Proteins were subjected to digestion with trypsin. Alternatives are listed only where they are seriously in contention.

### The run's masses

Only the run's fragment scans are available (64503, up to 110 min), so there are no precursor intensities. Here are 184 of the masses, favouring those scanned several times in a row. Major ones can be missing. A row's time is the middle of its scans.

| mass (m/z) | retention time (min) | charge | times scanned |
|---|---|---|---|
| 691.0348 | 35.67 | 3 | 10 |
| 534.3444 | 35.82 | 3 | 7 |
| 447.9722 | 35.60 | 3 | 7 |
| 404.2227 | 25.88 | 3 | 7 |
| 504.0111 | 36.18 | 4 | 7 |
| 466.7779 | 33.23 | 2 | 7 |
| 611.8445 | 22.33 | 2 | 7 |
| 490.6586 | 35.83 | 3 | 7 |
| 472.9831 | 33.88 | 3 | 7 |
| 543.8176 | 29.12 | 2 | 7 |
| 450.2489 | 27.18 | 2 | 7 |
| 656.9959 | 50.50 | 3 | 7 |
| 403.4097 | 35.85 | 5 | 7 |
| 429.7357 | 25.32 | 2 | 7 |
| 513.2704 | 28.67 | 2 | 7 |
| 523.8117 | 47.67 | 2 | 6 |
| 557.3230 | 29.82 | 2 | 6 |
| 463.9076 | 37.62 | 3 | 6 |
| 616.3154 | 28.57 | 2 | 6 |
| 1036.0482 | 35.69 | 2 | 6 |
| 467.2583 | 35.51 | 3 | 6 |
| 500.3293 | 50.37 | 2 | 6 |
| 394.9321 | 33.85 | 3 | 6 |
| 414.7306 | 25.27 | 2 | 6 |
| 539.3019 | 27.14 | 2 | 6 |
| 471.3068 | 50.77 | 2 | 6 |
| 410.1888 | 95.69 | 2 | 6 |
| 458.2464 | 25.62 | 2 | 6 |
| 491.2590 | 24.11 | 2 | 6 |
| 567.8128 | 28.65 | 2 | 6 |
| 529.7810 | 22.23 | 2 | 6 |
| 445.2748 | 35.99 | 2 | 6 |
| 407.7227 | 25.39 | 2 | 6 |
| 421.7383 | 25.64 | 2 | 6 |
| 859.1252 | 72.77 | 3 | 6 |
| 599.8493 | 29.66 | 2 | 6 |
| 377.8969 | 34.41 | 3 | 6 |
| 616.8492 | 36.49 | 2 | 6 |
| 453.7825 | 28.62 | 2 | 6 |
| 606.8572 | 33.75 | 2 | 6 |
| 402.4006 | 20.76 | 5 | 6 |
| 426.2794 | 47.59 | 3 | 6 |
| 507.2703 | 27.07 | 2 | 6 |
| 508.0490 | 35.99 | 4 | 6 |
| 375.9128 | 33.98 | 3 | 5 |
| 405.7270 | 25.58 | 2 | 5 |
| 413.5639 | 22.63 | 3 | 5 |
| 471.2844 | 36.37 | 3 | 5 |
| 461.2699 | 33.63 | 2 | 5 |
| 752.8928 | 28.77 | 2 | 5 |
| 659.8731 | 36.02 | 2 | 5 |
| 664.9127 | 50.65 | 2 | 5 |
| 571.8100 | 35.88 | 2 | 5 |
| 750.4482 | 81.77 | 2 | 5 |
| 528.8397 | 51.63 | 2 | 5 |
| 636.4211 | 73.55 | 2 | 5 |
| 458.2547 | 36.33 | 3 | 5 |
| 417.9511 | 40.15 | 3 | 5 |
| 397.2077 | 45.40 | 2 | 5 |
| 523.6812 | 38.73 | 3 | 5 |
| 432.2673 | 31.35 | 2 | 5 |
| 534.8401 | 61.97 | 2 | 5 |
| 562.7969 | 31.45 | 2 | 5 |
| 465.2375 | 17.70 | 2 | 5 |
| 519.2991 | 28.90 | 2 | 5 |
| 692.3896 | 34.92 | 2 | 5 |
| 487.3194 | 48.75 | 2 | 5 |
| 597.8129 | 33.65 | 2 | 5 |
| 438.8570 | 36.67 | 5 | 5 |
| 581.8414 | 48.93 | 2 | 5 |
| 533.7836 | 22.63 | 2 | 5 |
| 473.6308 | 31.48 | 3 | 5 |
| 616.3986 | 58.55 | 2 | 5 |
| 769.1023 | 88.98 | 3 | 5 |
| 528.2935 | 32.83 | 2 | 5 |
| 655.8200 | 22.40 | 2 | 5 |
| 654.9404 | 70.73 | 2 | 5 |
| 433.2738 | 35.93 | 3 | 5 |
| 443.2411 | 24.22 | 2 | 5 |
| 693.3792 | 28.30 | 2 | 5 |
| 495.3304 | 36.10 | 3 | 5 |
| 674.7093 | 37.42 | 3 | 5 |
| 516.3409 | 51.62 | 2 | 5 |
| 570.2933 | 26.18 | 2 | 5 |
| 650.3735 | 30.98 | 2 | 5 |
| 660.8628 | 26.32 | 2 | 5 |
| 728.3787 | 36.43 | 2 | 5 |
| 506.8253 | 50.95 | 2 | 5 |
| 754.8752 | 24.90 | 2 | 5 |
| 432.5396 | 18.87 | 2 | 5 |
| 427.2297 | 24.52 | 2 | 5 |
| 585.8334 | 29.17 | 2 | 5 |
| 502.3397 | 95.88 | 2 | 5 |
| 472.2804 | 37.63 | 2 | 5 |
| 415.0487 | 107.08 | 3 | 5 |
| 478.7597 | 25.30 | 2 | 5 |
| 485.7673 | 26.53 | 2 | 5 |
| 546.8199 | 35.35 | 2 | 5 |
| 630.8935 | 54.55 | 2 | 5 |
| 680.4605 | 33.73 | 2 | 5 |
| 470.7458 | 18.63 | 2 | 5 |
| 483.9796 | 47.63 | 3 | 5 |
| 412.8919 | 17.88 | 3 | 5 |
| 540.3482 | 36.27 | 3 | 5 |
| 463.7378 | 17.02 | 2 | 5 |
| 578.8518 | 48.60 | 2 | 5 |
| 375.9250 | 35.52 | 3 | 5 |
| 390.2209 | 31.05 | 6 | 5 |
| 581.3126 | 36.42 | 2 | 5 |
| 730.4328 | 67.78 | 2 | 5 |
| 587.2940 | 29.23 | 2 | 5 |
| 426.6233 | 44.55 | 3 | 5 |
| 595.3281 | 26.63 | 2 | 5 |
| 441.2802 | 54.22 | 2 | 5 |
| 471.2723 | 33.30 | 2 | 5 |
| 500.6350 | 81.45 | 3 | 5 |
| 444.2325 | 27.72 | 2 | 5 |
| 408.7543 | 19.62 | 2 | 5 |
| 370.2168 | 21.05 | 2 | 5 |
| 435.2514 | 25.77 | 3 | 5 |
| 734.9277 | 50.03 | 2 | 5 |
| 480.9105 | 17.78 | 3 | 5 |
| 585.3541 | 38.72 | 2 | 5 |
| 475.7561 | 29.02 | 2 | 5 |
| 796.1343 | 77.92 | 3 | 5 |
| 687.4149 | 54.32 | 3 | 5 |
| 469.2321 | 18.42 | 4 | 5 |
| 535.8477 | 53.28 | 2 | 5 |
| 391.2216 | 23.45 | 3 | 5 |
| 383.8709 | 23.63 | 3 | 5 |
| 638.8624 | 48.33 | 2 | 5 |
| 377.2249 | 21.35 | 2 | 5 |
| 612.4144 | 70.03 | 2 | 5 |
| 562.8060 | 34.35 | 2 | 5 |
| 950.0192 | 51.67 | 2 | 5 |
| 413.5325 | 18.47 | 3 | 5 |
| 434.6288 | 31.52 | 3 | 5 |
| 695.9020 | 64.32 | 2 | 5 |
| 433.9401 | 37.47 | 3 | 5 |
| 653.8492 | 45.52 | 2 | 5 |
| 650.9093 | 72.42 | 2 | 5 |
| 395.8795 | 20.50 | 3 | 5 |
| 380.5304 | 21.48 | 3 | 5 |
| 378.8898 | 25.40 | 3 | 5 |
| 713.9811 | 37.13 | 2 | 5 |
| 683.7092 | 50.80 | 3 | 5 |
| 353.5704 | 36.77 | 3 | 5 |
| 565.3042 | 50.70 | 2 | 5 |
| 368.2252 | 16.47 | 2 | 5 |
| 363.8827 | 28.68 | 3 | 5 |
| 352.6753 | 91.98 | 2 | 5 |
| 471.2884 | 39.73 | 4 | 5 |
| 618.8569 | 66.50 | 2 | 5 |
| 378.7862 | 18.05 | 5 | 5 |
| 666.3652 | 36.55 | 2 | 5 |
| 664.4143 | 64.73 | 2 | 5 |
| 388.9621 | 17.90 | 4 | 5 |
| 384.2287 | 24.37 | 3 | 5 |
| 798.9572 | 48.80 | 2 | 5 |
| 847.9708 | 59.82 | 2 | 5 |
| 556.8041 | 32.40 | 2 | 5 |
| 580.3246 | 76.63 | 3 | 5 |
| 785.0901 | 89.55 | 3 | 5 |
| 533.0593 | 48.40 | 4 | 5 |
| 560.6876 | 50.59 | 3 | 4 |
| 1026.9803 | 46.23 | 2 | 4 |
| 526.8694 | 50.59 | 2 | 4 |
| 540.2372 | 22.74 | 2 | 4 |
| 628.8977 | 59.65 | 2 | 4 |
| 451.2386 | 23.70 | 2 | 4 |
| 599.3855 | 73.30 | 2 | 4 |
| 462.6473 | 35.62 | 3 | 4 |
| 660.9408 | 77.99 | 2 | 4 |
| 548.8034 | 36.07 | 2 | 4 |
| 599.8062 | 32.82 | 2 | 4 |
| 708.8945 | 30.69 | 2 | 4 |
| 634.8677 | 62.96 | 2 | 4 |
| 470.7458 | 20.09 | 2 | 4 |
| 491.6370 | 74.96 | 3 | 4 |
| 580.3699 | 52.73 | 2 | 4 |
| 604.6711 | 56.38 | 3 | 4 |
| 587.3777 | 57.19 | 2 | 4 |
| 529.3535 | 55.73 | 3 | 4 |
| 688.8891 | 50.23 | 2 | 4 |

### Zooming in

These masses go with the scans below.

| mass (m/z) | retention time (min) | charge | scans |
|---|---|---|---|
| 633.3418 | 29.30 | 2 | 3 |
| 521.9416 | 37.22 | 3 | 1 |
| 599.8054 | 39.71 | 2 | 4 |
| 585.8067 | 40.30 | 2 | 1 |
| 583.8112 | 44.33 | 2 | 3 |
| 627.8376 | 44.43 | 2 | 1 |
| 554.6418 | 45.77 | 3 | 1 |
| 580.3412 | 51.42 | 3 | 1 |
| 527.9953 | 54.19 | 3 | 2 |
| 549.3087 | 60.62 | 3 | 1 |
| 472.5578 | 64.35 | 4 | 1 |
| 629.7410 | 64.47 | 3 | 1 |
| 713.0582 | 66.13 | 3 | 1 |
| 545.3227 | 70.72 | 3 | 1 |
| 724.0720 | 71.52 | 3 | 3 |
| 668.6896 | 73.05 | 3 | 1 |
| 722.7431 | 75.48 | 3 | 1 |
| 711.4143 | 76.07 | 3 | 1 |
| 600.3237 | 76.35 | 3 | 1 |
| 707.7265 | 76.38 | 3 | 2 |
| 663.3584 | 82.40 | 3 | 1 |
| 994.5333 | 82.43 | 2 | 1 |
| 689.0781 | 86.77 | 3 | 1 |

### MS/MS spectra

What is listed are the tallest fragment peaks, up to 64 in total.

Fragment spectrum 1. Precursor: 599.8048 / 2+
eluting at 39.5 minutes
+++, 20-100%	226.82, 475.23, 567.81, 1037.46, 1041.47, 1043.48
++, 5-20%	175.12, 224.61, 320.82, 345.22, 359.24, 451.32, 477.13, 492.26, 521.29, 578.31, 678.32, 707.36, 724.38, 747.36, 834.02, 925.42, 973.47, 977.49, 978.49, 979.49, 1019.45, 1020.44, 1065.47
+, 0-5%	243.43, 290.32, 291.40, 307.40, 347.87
Peptide call: [+304.2071]-SEGEW[+31.9898]VR
Probability correct: 90%
Fragment assignments:
* 175.12 = y1
* 475.23 = y3-NH3
* 492.26 = y3
* 521.29 = b2
* 578.31 = b3
* 678.32 = y5
* 707.36 = b4
* 925.42 = b5

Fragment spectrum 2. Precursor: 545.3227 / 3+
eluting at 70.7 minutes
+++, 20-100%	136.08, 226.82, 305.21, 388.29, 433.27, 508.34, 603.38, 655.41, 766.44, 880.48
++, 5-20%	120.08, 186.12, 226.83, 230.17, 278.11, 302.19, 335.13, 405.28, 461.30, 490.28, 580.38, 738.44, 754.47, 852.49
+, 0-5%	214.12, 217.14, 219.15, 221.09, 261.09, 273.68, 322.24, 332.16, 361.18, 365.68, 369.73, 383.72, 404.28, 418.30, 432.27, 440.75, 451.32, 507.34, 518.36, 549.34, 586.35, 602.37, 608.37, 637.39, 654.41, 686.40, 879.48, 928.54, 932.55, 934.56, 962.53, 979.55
Peptide call: [+304.2071]-QLGYNVFK[+304.2071]G
Probability correct: 99%
Fragment assignments:
* 120.08 = imm F
* 136.08 = imm Y
* 186.12 = int NV-CO
* 214.12 = int NV
* 221.09 = int GY
* 278.11 = int YN
* 305.21 = cleaved tag
* 335.13 = int GYN
* 361.18 = int NVF
* 405.28 = a1
* 433.27 = b1
* 508.34 = y2
* 518.36 = a2
* 580.38 = int FK[+304.2071]
* 586.35 = b3-NH3
* 603.38 = b3
* 637.39 = y3-H2O
* 655.41 = y3
* 738.44 = a4
* 754.47 = y4
* 766.44 = b4
* 852.49 = a5
* 880.48 = b5
* 962.53 = b6-NH3
* 979.55 = b6

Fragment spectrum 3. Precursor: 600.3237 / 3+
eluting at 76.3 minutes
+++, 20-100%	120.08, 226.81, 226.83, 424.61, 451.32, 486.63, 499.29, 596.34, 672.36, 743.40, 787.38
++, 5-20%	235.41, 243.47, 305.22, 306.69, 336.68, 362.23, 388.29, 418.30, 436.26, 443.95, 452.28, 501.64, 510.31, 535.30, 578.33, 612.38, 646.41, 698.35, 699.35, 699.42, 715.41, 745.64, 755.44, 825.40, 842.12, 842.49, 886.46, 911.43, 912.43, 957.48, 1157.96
Peptide call: [+304.2071]-FGSFVAVDHVNFR
Probability correct: 99%
Fragment assignments:
* 120.08 = imm F
* 305.22 = cleaved tag
* 336.68 = y5 2+
* 452.28 = b1
* 535.30 = y4
* 578.33 = b3-H2O
* 596.34 = b3
* 672.36 = y5
* 715.41 = a4
* 743.40 = b4
* 787.38 = y6
* 842.49 = b5
* 886.46 = y7
* 957.48 = y8

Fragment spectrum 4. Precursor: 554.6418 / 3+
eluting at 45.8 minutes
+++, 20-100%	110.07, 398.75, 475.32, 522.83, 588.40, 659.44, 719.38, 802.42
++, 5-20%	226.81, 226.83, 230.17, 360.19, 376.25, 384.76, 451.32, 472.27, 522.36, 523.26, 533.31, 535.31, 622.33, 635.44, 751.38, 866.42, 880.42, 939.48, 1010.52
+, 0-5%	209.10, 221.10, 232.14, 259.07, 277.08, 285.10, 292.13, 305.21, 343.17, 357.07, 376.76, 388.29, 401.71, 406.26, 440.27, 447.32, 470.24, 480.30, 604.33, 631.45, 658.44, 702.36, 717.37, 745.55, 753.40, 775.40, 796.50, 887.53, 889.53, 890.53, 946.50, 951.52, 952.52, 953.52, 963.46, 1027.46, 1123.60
Peptide call: [+304.2071]-AVLAHM[+15.9949]PVYQGR
Probability correct: 99%
Fragment assignments:
* 110.07 = imm H
* 209.10 = int AH
* 232.14 = y2
* 285.10 = int HM[+15.9949]
* 292.13 = int YQ
* 305.21 = cleaved tag
* 343.17 = y3-NH3
* 360.19 = y3
* 376.25 = b1
* 398.75 = b5 2+
* 447.32 = a2
* 472.27 = b6 2+
* 475.32 = b2
* 523.26 = y4
* 533.31 = precursor-CH4SO 3+
* 588.40 = b3
* 622.33 = y5
* 631.45 = a4
* 659.44 = b4
* 702.36 = y6-NH3
* 719.38 = y6
* 796.50 = b5
* 802.42 = y7-CH4SO
* 866.42 = y7
* 939.48 = y8-CH4SO
* 1010.52 = y9-CH4SO
* 1123.60 = y10-CH4SO

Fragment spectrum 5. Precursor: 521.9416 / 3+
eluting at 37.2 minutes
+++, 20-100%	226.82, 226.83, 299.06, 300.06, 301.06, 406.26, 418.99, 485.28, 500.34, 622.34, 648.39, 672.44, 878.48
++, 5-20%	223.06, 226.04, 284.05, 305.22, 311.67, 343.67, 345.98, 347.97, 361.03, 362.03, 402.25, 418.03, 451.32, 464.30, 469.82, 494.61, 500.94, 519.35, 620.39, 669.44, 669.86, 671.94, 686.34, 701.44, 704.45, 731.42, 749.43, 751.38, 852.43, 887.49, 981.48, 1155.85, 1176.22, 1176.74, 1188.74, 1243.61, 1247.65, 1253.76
Peptide call: [+304.2071]-TLETEHM[+15.9949]LNR
Probability correct: 99%
Fragment assignments:
* 305.22 = cleaved tag
* 311.67 = y5-CH4SO 2+
* 343.67 = y5 2+
* 402.25 = y3
* 406.26 = b1
* 485.28 = y4-CH4SO
* 519.35 = b2
* 620.39 = a3
* 622.34 = y5-CH4SO
* 648.39 = b3
* 686.34 = y5
* 731.42 = b4-H2O
* 749.43 = b4
* 751.38 = y6-CH4SO
* 852.43 = y7-CH4SO
* 878.48 = b5

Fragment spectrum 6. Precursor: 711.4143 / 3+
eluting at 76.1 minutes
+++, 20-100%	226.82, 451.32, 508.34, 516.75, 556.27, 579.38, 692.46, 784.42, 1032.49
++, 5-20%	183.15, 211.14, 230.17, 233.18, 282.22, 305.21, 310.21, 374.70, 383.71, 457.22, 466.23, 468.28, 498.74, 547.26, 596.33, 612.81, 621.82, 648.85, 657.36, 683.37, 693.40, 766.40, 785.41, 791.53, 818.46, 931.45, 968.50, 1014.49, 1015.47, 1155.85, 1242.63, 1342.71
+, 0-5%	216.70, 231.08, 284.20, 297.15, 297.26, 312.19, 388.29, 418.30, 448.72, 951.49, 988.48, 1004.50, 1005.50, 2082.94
Peptide call: [+304.2071]-YQSTM[+15.9949]TPLVVIAGK[+304.2071]
Probability correct: 99%
Fragment assignments:
* 183.15 = int PL-CO
* 211.14 = int PL
* 284.20 = int VIA
* 305.21 = cleaved tag
* 310.21 = int PLV
* 312.19 = int TPL
* 451.32 = y1
* 468.28 = b1
* 508.34 = y2
* 579.38 = y3
* 596.33 = b2
* 683.37 = b3
* 692.46 = y4
* 766.40 = b4-H2O
* 784.42 = b4
* 791.53 = y5
* 931.45 = b5
* 968.50 = b6-CH4SO
* 1004.50 = a6
* 1005.50 = a6 M+1
* 1014.49 = b6-H2O
* 1015.47 = b6-NH3
* 1032.49 = b6
* 1242.63 = b8

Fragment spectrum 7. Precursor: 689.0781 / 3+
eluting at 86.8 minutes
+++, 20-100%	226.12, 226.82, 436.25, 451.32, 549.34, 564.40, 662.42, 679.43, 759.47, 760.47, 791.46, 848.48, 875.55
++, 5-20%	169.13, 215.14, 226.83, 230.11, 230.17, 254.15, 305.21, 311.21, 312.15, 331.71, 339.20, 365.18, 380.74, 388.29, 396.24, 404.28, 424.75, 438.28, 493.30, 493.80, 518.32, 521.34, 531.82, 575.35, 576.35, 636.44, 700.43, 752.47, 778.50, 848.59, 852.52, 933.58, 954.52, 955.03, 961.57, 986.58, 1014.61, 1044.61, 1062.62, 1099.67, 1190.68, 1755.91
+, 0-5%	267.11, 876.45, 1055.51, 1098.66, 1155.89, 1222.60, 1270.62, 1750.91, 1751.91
Peptide call: [+304.2071]-MLIEGLTQPVDLK[+304.2071]
Probability correct: 99%
Fragment assignments:
* 215.14 = int LT
* 226.12 = int QP
* 230.11 = int TQ
* 305.21 = cleaved tag
* 312.15 = int PVD
* 436.25 = b1
* 438.28 = y5 2+
* 451.32 = y1
* 493.30 = y6-H2O 2+
* 493.80 = y6-H2O 2+ M+1
* 521.34 = a2
* 549.34 = b2
* 564.40 = y2
* 662.42 = b3
* 679.43 = y3
* 778.50 = y4
* 791.46 = b4
* 848.48 = b5
* 875.55 = y5
* 933.58 = a6
* 961.57 = b6
* 986.58 = y6-NH3
* 1044.61 = b7-H2O
* 1062.62 = b7
* 1190.68 = b8

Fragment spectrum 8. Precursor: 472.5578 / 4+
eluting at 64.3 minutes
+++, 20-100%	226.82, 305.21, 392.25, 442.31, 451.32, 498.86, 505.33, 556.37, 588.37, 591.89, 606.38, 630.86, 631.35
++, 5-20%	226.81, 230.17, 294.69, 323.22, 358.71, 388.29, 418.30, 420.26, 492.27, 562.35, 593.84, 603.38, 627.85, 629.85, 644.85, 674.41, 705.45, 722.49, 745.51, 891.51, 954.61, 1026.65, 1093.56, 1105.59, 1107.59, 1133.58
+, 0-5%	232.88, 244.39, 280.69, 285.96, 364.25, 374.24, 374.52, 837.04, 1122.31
Peptide call: [+304.2071]-SITVADLK[+304.2071]K[+304.2071]
Probability correct: 99%
Fragment assignments:
* 305.21 = cleaved tag
* 364.25 = a1
* 392.25 = b1
* 442.31 = y2 2+
* 451.32 = y1
* 498.86 = y3 2+
* 505.33 = b2
* 556.37 = y4 2+
* 588.37 = b3-H2O
* 591.89 = y5 2+
* 606.38 = b3
* 705.45 = b4
* 891.51 = b6

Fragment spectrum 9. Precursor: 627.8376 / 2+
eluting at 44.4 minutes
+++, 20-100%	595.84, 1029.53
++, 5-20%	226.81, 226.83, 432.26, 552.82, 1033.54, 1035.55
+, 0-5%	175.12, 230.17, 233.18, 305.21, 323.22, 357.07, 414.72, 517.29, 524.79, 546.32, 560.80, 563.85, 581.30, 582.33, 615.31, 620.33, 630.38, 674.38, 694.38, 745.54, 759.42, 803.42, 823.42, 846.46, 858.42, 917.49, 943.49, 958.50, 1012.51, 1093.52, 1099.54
Peptide call: [+304.2071]-M[+15.9949]ELESAVR
Probability correct: 90%
Fragment assignments:
* 175.12 = y1
* 305.21 = cleaved tag
* 432.26 = y4
* 517.29 = b2-CH4SO
* 581.30 = b2
* 595.84 = precursor-CH4SO 2+
* 630.38 = b3-CH4SO
* 674.38 = y6
* 694.38 = b3
* 759.42 = b4-CH4SO
* 803.42 = y7
* 823.42 = b4
* 846.46 = b5-CH4SO
* 917.49 = b6-CH4SO

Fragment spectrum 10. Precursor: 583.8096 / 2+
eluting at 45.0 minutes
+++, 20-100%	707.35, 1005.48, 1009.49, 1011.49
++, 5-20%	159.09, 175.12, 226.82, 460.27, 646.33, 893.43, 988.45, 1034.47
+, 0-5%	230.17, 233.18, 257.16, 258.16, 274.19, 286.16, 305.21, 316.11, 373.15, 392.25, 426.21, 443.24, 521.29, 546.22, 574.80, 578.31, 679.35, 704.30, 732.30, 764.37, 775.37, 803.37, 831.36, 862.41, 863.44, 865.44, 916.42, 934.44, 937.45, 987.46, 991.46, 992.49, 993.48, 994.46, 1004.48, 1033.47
Compared with scan 1, this peptide measures about 31.99 Da lighter. Shared peaks include scan 1's b2, b3, b4 and y1. Shifted by that mass: that scan's b5 to 893.43, y3 to 460.27, y5 to 646.33.
Peptide call: [+304.2071]-SEGEWVR
Probability correct: 99%
Fragment assignments:
* 159.09 = imm W
* 175.12 = y1
* 257.16 = y2-NH3
* 274.19 = y2
* 286.16 = y4-H2O 2+
* 305.21 = cleaved tag
* 316.11 = int EGE
* 373.15 = int GEW
* 392.25 = b1
* 443.24 = y3-NH3
* 460.27 = y3
* 521.29 = b2
* 574.80 = precursor-H2O 2+
* 578.31 = b3
* 646.33 = y5
* 679.35 = a4
* 707.35 = b4
* 775.37 = y6
* 865.44 = a5
* 893.43 = b5

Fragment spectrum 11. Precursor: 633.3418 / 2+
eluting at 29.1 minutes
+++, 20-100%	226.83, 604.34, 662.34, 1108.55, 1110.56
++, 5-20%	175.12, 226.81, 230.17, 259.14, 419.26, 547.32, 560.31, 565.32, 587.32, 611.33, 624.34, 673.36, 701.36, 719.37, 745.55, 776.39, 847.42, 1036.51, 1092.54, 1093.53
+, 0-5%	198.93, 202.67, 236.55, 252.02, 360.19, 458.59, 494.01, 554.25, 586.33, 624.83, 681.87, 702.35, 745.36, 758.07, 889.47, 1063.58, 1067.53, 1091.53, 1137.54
Peptide call: [+304.2071]-NQN[+0.9840]GGLTTR
Probability correct: 99%
Fragment assignments:
* 175.12 = y1
* 259.14 = y2-NH3
* 360.19 = y7 2+
* 419.26 = b1
* 547.32 = b2
* 586.33 = y6-H2O
* 587.32 = y6-NH3
* 604.34 = y6
* 624.34 = precursor-H2O 2+
* 624.83 = precursor-NH3 2+
* 662.34 = b3
* 701.36 = b4-H2O
* 719.37 = b4
* 776.39 = b5
* 847.42 = y8
* 889.47 = b6

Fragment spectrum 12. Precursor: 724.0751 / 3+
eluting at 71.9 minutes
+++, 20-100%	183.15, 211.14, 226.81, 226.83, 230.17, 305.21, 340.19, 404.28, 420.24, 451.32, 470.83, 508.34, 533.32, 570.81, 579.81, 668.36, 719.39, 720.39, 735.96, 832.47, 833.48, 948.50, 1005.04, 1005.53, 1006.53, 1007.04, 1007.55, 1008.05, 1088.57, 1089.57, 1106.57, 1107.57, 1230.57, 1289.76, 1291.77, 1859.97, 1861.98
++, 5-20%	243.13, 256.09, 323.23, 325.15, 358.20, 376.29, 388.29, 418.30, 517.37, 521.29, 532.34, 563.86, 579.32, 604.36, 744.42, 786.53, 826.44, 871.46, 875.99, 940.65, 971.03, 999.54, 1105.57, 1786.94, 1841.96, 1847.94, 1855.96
Peptide call: [+304.2071]-DTFWW[+3.9949]ADK[+304.2071]GK[+304.2071]
Probability correct: 20%
Could also be: [+304.2071]-DTFW[+3.9949]WADK[+304.2071]GK[+304.2071], 20%
Same sequence; the site is what is uncertain.
Fragment assignments, assuming the first:
* 305.21 = cleaved tag
* 420.24 = b1
* 451.32 = y1
* 470.83 = y3 2+
* 508.34 = y2
* 521.29 = b2
* 563.86 = y5 2+
* 668.36 = b3
* 875.99 = y9 2+
* 940.65 = y3
* 1230.57 = b7

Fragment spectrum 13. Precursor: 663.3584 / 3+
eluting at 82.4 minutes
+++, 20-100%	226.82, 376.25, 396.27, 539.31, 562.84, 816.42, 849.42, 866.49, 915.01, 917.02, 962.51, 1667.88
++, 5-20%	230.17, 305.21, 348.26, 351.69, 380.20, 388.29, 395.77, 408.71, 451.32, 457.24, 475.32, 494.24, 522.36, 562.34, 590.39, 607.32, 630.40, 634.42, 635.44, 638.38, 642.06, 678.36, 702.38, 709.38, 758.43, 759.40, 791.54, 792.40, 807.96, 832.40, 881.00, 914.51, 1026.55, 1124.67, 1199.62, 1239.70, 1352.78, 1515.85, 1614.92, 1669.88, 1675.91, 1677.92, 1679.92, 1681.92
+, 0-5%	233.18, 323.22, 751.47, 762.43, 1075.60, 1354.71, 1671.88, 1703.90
Peptide call: [+304.2071]-AYYGGPLIGNALSTMR
Probability correct: 99%
Fragment assignments:
* 305.21 = cleaved tag
* 348.26 = a1
* 376.25 = b1
* 494.24 = y4
* 539.31 = b2
* 607.32 = y5
* 678.36 = y6
* 702.38 = b3
* 759.40 = b4
* 792.40 = y7
* 816.42 = b5
* 832.40 = y8-NH3
* 849.42 = y8
* 962.51 = y9
* 1026.55 = b7
* 1075.60 = y10
Likely also present: [+304.2071]-AVYLDFADAIK[+304.2071]R [z=3] - b2 475.32, b3 638.38, b4 751.47, y4 791.54, b5 866.49, y7 1124.67, b8 1199.62, y8 1239.70, y9 1352.78, y10 1515.85, y11 1614.92

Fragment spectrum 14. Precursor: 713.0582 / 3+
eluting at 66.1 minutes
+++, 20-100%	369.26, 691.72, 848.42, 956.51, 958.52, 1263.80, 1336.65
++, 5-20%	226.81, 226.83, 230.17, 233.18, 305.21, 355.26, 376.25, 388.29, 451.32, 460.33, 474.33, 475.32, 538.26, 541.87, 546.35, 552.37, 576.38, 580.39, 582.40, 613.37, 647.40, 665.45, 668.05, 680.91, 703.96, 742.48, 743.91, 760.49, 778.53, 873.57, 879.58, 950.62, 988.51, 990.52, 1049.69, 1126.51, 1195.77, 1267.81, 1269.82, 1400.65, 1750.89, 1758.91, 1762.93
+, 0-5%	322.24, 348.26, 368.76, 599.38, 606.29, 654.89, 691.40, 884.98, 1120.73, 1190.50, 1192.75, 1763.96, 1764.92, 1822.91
Peptide call: [+304.2071]-K[+304.2071]PIYDM[+15.9949]NIFSER
Probability correct: 90%
Fragment assignments:
* 305.21 = cleaved tag
* 369.26 = b1 2+
* 474.33 = b3 2+
* 538.26 = y4
* 613.37 = b5 2+
* 691.72 = precursor-CH4SO 3+
* 743.91 = b7 2+
* 848.42 = y7-CH4SO
* 1126.51 = y9-CH4SO
* 1190.50 = y9
* 1336.65 = y11-CH4SO
* 1400.65 = y11
Likely also present: [+304.2071]-AVATIITK[+304.2071] [z=2] - y1 451.32, b2 475.32, b3 546.35, y2 552.37, b4 647.40, y3 665.45, b5 760.49, y4 778.53, b6 873.57, y5 879.58, y6 950.62, y7 1049.69

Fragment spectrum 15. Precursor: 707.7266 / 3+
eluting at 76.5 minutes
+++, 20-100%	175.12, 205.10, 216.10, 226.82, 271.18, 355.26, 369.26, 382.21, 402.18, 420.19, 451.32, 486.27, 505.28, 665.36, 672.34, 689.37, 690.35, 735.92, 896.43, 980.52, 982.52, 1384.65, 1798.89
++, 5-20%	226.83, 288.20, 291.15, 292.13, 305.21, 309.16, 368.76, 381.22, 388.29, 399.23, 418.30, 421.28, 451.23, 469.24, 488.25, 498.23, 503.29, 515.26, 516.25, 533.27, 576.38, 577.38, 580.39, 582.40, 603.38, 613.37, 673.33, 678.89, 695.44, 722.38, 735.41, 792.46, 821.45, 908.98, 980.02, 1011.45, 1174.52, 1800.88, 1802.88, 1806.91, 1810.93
Relative to scan 14, the neutral mass is about 15.99 Da lighter. Recurring here: scan 14's b1 2+ and b5 2+. Moved by the same mass, divided by the ion's charge: scan 14's b7 2+ to 735.92, y9 to 1174.52, y11 to 1384.65.
Peptide call: [+304.2071]-K[+304.2071]PIYDMNIFSER
Probability correct: 99%
Fragment assignments:
* 175.12 = y1
* 305.21 = cleaved tag
* 369.26 = b1 2+
* 613.37 = b5 2+
* 678.89 = b6 2+
* 735.92 = b7 2+
* 792.46 = b8 2+
* 896.43 = y7
* 1011.45 = y8
* 1174.52 = y9
* 1384.65 = y11

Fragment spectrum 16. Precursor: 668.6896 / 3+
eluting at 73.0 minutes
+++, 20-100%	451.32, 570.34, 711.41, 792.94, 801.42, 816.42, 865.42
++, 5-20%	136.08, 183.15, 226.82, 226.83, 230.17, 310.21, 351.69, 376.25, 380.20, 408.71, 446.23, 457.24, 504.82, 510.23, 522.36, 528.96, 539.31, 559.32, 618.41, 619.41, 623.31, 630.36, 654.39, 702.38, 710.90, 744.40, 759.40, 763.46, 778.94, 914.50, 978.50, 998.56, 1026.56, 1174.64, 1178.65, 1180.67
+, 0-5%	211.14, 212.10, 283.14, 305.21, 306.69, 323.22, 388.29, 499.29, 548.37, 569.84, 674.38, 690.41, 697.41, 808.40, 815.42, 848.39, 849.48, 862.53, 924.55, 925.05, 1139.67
Compared with scan 13, the neutral mass is about 15.99 Da heavier. Recurring here: that scan's b1, b2, b3, b4, b5 and b7. Moved by the same mass: scan 13's y4 to 510.23, y5 to 623.31, y7 to 808.40, y8 to 865.42, y9 to 978.50.
Peptide call: [+304.2071]-AYYGGPLIGNALSTM[+15.9949]R
Probability correct: 99%
Fragment assignments:
* 136.08 = imm Y
* 212.10 = y3 2+
* 305.21 = cleaved tag
* 376.25 = b1
* 446.23 = y4-CH4SO
* 510.23 = y4
* 539.31 = b2
* 559.32 = y5-CH4SO
* 623.31 = y5
* 630.36 = y6-CH4SO
* 674.38 = a3
* 702.38 = b3
* 744.40 = y7-CH4SO
* 759.40 = b4
* 801.42 = y8-CH4SO
* 808.40 = y7
* 816.42 = b5
* 848.39 = y8-NH3
* 865.42 = y8
* 914.50 = y9-CH4SO
* 978.50 = y9
* 998.56 = a7
* 1026.56 = b7
* 1178.65 = b9-H2O
Likely also present: [+304.2071]-AK[+304.2071]AEMPANYLIVGSPAK[+304.2071] [z=4] - y1 451.32, y2 522.36, y3 619.41, y5 763.46, y6 862.53, b5 1139.67

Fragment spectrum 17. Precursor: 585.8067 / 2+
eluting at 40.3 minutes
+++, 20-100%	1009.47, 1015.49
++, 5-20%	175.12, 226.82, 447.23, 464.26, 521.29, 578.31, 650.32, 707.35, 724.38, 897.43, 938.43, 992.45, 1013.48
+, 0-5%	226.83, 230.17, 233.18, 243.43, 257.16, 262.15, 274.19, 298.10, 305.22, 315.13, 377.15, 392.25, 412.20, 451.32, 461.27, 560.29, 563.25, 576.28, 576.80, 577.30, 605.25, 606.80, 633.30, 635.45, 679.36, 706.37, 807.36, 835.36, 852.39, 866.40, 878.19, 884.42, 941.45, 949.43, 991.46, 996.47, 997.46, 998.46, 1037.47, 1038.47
Against scan 10, the neutral mass is about 3.99 Da heavier. Shared peaks include scan 10's b1, b2, b3, b4, y1 and y2. Moved by the same mass: scan 10's b5 to 897.43, y3 to 464.26, y5 to 650.32.
Peptide call: [+304.2071]-SEGEW[+3.9949]VR
Probability correct: 90%
Fragment assignments:
* 175.12 = y1
* 257.16 = y2-NH3
* 274.19 = y2
* 305.22 = cleaved tag
* 377.15 = int GEW[+3.9949]
* 392.25 = b1
* 447.23 = y3-NH3
* 464.26 = y3
* 521.29 = b2
* 576.28 = y4-NH3
* 576.80 = precursor-H2O 2+
* 577.30 = precursor-NH3 2+
* 578.31 = b3
* 633.30 = y5-NH3
* 650.32 = y5
* 679.36 = a4
* 707.35 = b4
* 897.43 = b5

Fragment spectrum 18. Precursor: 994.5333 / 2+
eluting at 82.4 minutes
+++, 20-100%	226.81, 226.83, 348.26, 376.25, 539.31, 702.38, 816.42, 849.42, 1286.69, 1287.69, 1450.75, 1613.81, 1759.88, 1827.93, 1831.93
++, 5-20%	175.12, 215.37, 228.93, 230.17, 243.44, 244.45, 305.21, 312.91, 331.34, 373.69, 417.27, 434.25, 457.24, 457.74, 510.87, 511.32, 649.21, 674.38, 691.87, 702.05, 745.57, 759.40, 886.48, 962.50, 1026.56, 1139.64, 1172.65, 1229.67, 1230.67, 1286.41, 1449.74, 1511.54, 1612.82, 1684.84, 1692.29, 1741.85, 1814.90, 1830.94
Same neutral mass as scan 13, at another charge and at about the same time. Shared peaks include that scan's b1, b2, b3, b4, b5, b7, y8 and y9.
Peptide call: [+304.2071]-AYYGGPLIGNALSTMR
Probability correct: 99%
Fragment assignments:
* 175.12 = y1
* 305.21 = cleaved tag
* 348.26 = a1
* 376.25 = b1
* 511.32 = a2
* 539.31 = b2
* 674.38 = a3
* 702.38 = b3
* 759.40 = b4
* 816.42 = b5
* 849.42 = y8
* 962.50 = y9
* 1026.56 = b7
* 1139.64 = b8
* 1172.65 = y11
* 1229.67 = y12
* 1230.67 = y12 M+1
* 1286.69 = y13
* 1287.69 = y13 M+1
* 1449.74 = y14
* 1612.82 = y15

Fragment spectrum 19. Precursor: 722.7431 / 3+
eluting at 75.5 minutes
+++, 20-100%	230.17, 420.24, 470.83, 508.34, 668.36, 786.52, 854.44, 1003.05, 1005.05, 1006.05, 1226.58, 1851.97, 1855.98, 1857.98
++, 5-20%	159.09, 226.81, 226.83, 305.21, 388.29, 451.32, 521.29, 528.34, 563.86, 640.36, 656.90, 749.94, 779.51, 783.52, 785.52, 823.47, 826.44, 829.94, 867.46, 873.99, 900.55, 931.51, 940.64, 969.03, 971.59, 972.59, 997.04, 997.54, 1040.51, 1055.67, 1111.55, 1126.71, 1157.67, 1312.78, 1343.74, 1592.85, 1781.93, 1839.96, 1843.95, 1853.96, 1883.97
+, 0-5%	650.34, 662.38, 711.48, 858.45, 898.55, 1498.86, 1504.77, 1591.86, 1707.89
Peptide call: [+304.2071]-DTFWWADK[+304.2071]GK[+304.2071]
Probability correct: 99%
Fragment assignments:
* 159.09 = imm W
* 305.21 = cleaved tag
* 420.24 = b1
* 451.32 = y1
* 470.83 = y3 2+
* 508.34 = y2
* 521.29 = b2
* 528.34 = y4 2+
* 563.86 = y5 2+
* 640.36 = a3
* 650.34 = b3-H2O
* 656.90 = y6 2+
* 668.36 = b3
* 749.94 = y7 2+
* 823.47 = y8 2+
* 826.44 = a4
* 829.94 = b8 2+
* 854.44 = b4
* 858.45 = b9 2+
* 873.99 = y9 2+
* 940.64 = y3
* 1040.51 = b5
* 1055.67 = y4
* 1111.55 = b6
* 1126.71 = y5
* 1226.58 = b7
* 1312.78 = y6
* 1498.86 = y7

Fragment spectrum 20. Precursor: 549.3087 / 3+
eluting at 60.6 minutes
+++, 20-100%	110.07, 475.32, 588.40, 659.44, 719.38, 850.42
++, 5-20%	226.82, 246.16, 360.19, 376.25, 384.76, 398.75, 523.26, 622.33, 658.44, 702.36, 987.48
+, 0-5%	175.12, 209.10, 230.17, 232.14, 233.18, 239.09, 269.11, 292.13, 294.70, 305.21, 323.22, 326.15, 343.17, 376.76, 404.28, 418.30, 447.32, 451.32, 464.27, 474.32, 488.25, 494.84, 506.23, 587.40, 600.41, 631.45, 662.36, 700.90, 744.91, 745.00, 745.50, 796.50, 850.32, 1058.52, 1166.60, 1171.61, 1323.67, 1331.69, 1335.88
Compared with scan 4, the neutral mass is about 16.00 Da lighter. Recurring here: that scan's b4, b5, b5 2+, y2, y3, y4, y5 and y6. Shifted by that mass, divided by the ion's charge: that scan's b6 2+ to 464.27, y7 to 850.42.
Peptide call: [+304.2071]-AVLAHMPVYQGR
Probability correct: 99%
Fragment assignments:
* 110.07 = imm H
* 175.12 = y1
* 209.10 = int AH
* 232.14 = y2
* 269.11 = int HM
* 292.13 = int YQ
* 305.21 = cleaved tag
* 343.17 = y3-NH3
* 360.19 = y3
* 376.25 = b1
* 398.75 = b5 2+
* 447.32 = a2
* 464.27 = b6 2+
* 475.32 = b2
* 488.25 = int PVYQ
* 506.23 = y4-NH3
* 523.26 = y4
* 588.40 = b3
* 622.33 = y5
* 631.45 = a4
* 659.44 = b4
* 702.36 = y6-NH3
* 719.38 = y6
* 796.50 = b5
* 850.42 = y7
* 987.48 = y8
* 1058.52 = y9
* 1171.61 = y10

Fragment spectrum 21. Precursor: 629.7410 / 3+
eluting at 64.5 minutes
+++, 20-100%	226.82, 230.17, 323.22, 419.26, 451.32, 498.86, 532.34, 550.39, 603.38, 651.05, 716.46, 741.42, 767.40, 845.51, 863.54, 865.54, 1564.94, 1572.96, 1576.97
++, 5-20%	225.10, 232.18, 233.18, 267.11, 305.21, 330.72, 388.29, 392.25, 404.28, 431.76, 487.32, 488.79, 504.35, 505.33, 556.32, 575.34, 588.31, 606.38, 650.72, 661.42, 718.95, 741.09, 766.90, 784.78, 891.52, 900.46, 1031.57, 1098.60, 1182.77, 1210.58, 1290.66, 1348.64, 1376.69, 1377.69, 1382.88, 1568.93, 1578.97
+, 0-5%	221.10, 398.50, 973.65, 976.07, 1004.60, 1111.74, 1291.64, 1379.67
Same neutral mass as scan 8, at another charge and at about the same time. Shared peaks include scan 8's b1, b2, b3, b6, y1 and y3 2+.
Peptide call: [+304.2071]-SITVADLK[+304.2071]K[+304.2071]
Probability correct: 99%
Fragment assignments:
* 305.21 = cleaved tag
* 392.25 = b1
* 451.32 = y1
* 487.32 = b2-H2O
* 498.86 = y3 2+
* 505.33 = b2
* 606.38 = b3
* 718.95 = b8 2+
* 891.52 = b6
* 1004.60 = b7
* 1111.74 = y4
* 1182.77 = y5
* 1382.88 = y7

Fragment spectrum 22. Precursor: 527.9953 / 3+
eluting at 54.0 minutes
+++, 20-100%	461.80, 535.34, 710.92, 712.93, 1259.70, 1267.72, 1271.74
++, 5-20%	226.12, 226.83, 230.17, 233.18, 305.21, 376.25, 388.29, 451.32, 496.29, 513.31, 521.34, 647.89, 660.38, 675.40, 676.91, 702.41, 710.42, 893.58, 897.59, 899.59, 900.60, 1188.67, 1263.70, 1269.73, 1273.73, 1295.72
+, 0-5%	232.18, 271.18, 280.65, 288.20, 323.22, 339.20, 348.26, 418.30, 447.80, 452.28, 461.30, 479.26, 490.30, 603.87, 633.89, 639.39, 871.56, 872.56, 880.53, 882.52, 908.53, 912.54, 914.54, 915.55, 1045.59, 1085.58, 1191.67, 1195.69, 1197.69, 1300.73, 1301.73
Peptide call: [+304.2071]-ANK[+304.2071]FPQIR
Probability correct: 99%
Fragment assignments:
* 271.18 = y2-NH3
* 288.20 = y2
* 305.21 = cleaved tag
* 348.26 = a1
* 376.25 = b1
* 461.80 = b3 2+
* 490.30 = b2
* 496.29 = y4-NH3
* 513.31 = y4
* 535.34 = b4 2+
* 603.87 = y7 2+
* 647.89 = b6 2+
* 660.38 = y5

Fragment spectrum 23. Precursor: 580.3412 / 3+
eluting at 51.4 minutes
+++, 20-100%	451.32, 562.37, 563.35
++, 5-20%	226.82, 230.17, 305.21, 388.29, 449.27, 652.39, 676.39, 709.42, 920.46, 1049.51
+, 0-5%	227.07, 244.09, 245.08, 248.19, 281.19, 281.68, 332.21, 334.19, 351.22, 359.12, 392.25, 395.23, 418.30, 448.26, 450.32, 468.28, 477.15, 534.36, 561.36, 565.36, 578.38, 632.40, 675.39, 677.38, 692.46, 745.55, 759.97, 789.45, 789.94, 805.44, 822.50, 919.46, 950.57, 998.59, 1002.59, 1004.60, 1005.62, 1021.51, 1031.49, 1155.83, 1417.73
Peptide call: [+304.2071]-YLQLQHSNK[+304.2071]
Probability correct: 99%
Fragment assignments:
* 305.21 = cleaved tag
* 395.23 = y4 2+
* 451.32 = y1
* 468.28 = b1
* 563.35 = b2-H2O
* 565.36 = y2
* 652.39 = y3
* 709.42 = b3
* 789.45 = y4
* 822.50 = b4
* 950.57 = b5

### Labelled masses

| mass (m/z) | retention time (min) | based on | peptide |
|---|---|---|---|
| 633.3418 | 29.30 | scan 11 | [+304.2071]-NQN[+0.9840]GGLTTR |
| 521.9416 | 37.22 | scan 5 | [+304.2071]-TLETEHM[+15.9949]LNR |
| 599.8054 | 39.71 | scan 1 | [+304.2071]-SEGEW[+31.9898]VR |
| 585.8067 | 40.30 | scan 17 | [+304.2071]-SEGEW[+3.9949]VR |
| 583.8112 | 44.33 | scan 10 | [+304.2071]-SEGEWVR |
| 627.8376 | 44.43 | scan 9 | [+304.2071]-M[+15.9949]ELESAVR |
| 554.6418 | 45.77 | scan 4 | [+304.2071]-AVLAHM[+15.9949]PVYQGR |
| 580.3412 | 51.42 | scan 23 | [+304.2071]-YLQLQHSNK[+304.2071] |
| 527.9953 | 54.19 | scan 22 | [+304.2071]-ANK[+304.2071]FPQIR |
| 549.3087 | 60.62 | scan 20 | [+304.2071]-AVLAHMPVYQGR |
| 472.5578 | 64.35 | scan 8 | [+304.2071]-SITVADLK[+304.2071]K[+304.2071] |
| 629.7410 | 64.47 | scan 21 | [+304.2071]-SITVADLK[+304.2071]K[+304.2071] |
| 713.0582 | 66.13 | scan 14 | [+304.2071]-K[+304.2071]PIYDM[+15.9949]NIFSER |
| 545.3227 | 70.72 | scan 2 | [+304.2071]-QLGYNVFK[+304.2071]G |
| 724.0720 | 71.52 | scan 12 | [+304.2071]-DTFWW[+3.9949]ADK[+304.2071]GK[+304.2071] (only a guess) |
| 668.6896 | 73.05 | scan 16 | [+304.2071]-AYYGGPLIGNALSTM[+15.9949]R |
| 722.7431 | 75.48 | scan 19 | [+304.2071]-DTFWWADK[+304.2071]GK[+304.2071] |
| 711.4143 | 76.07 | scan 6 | [+304.2071]-YQSTM[+15.9949]TPLVVIAGK[+304.2071] |
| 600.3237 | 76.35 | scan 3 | [+304.2071]-FGSFVAVDHVNFR |
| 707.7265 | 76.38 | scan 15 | [+304.2071]-K[+304.2071]PIYDMNIFSER |
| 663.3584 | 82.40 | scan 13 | [+304.2071]-AYYGGPLIGNALSTMR |
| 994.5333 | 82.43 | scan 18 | [+304.2071]-AYYGGPLIGNALSTMR |
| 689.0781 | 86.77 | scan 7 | [+304.2071]-MLIEGLTQPVDLK[+304.2071] |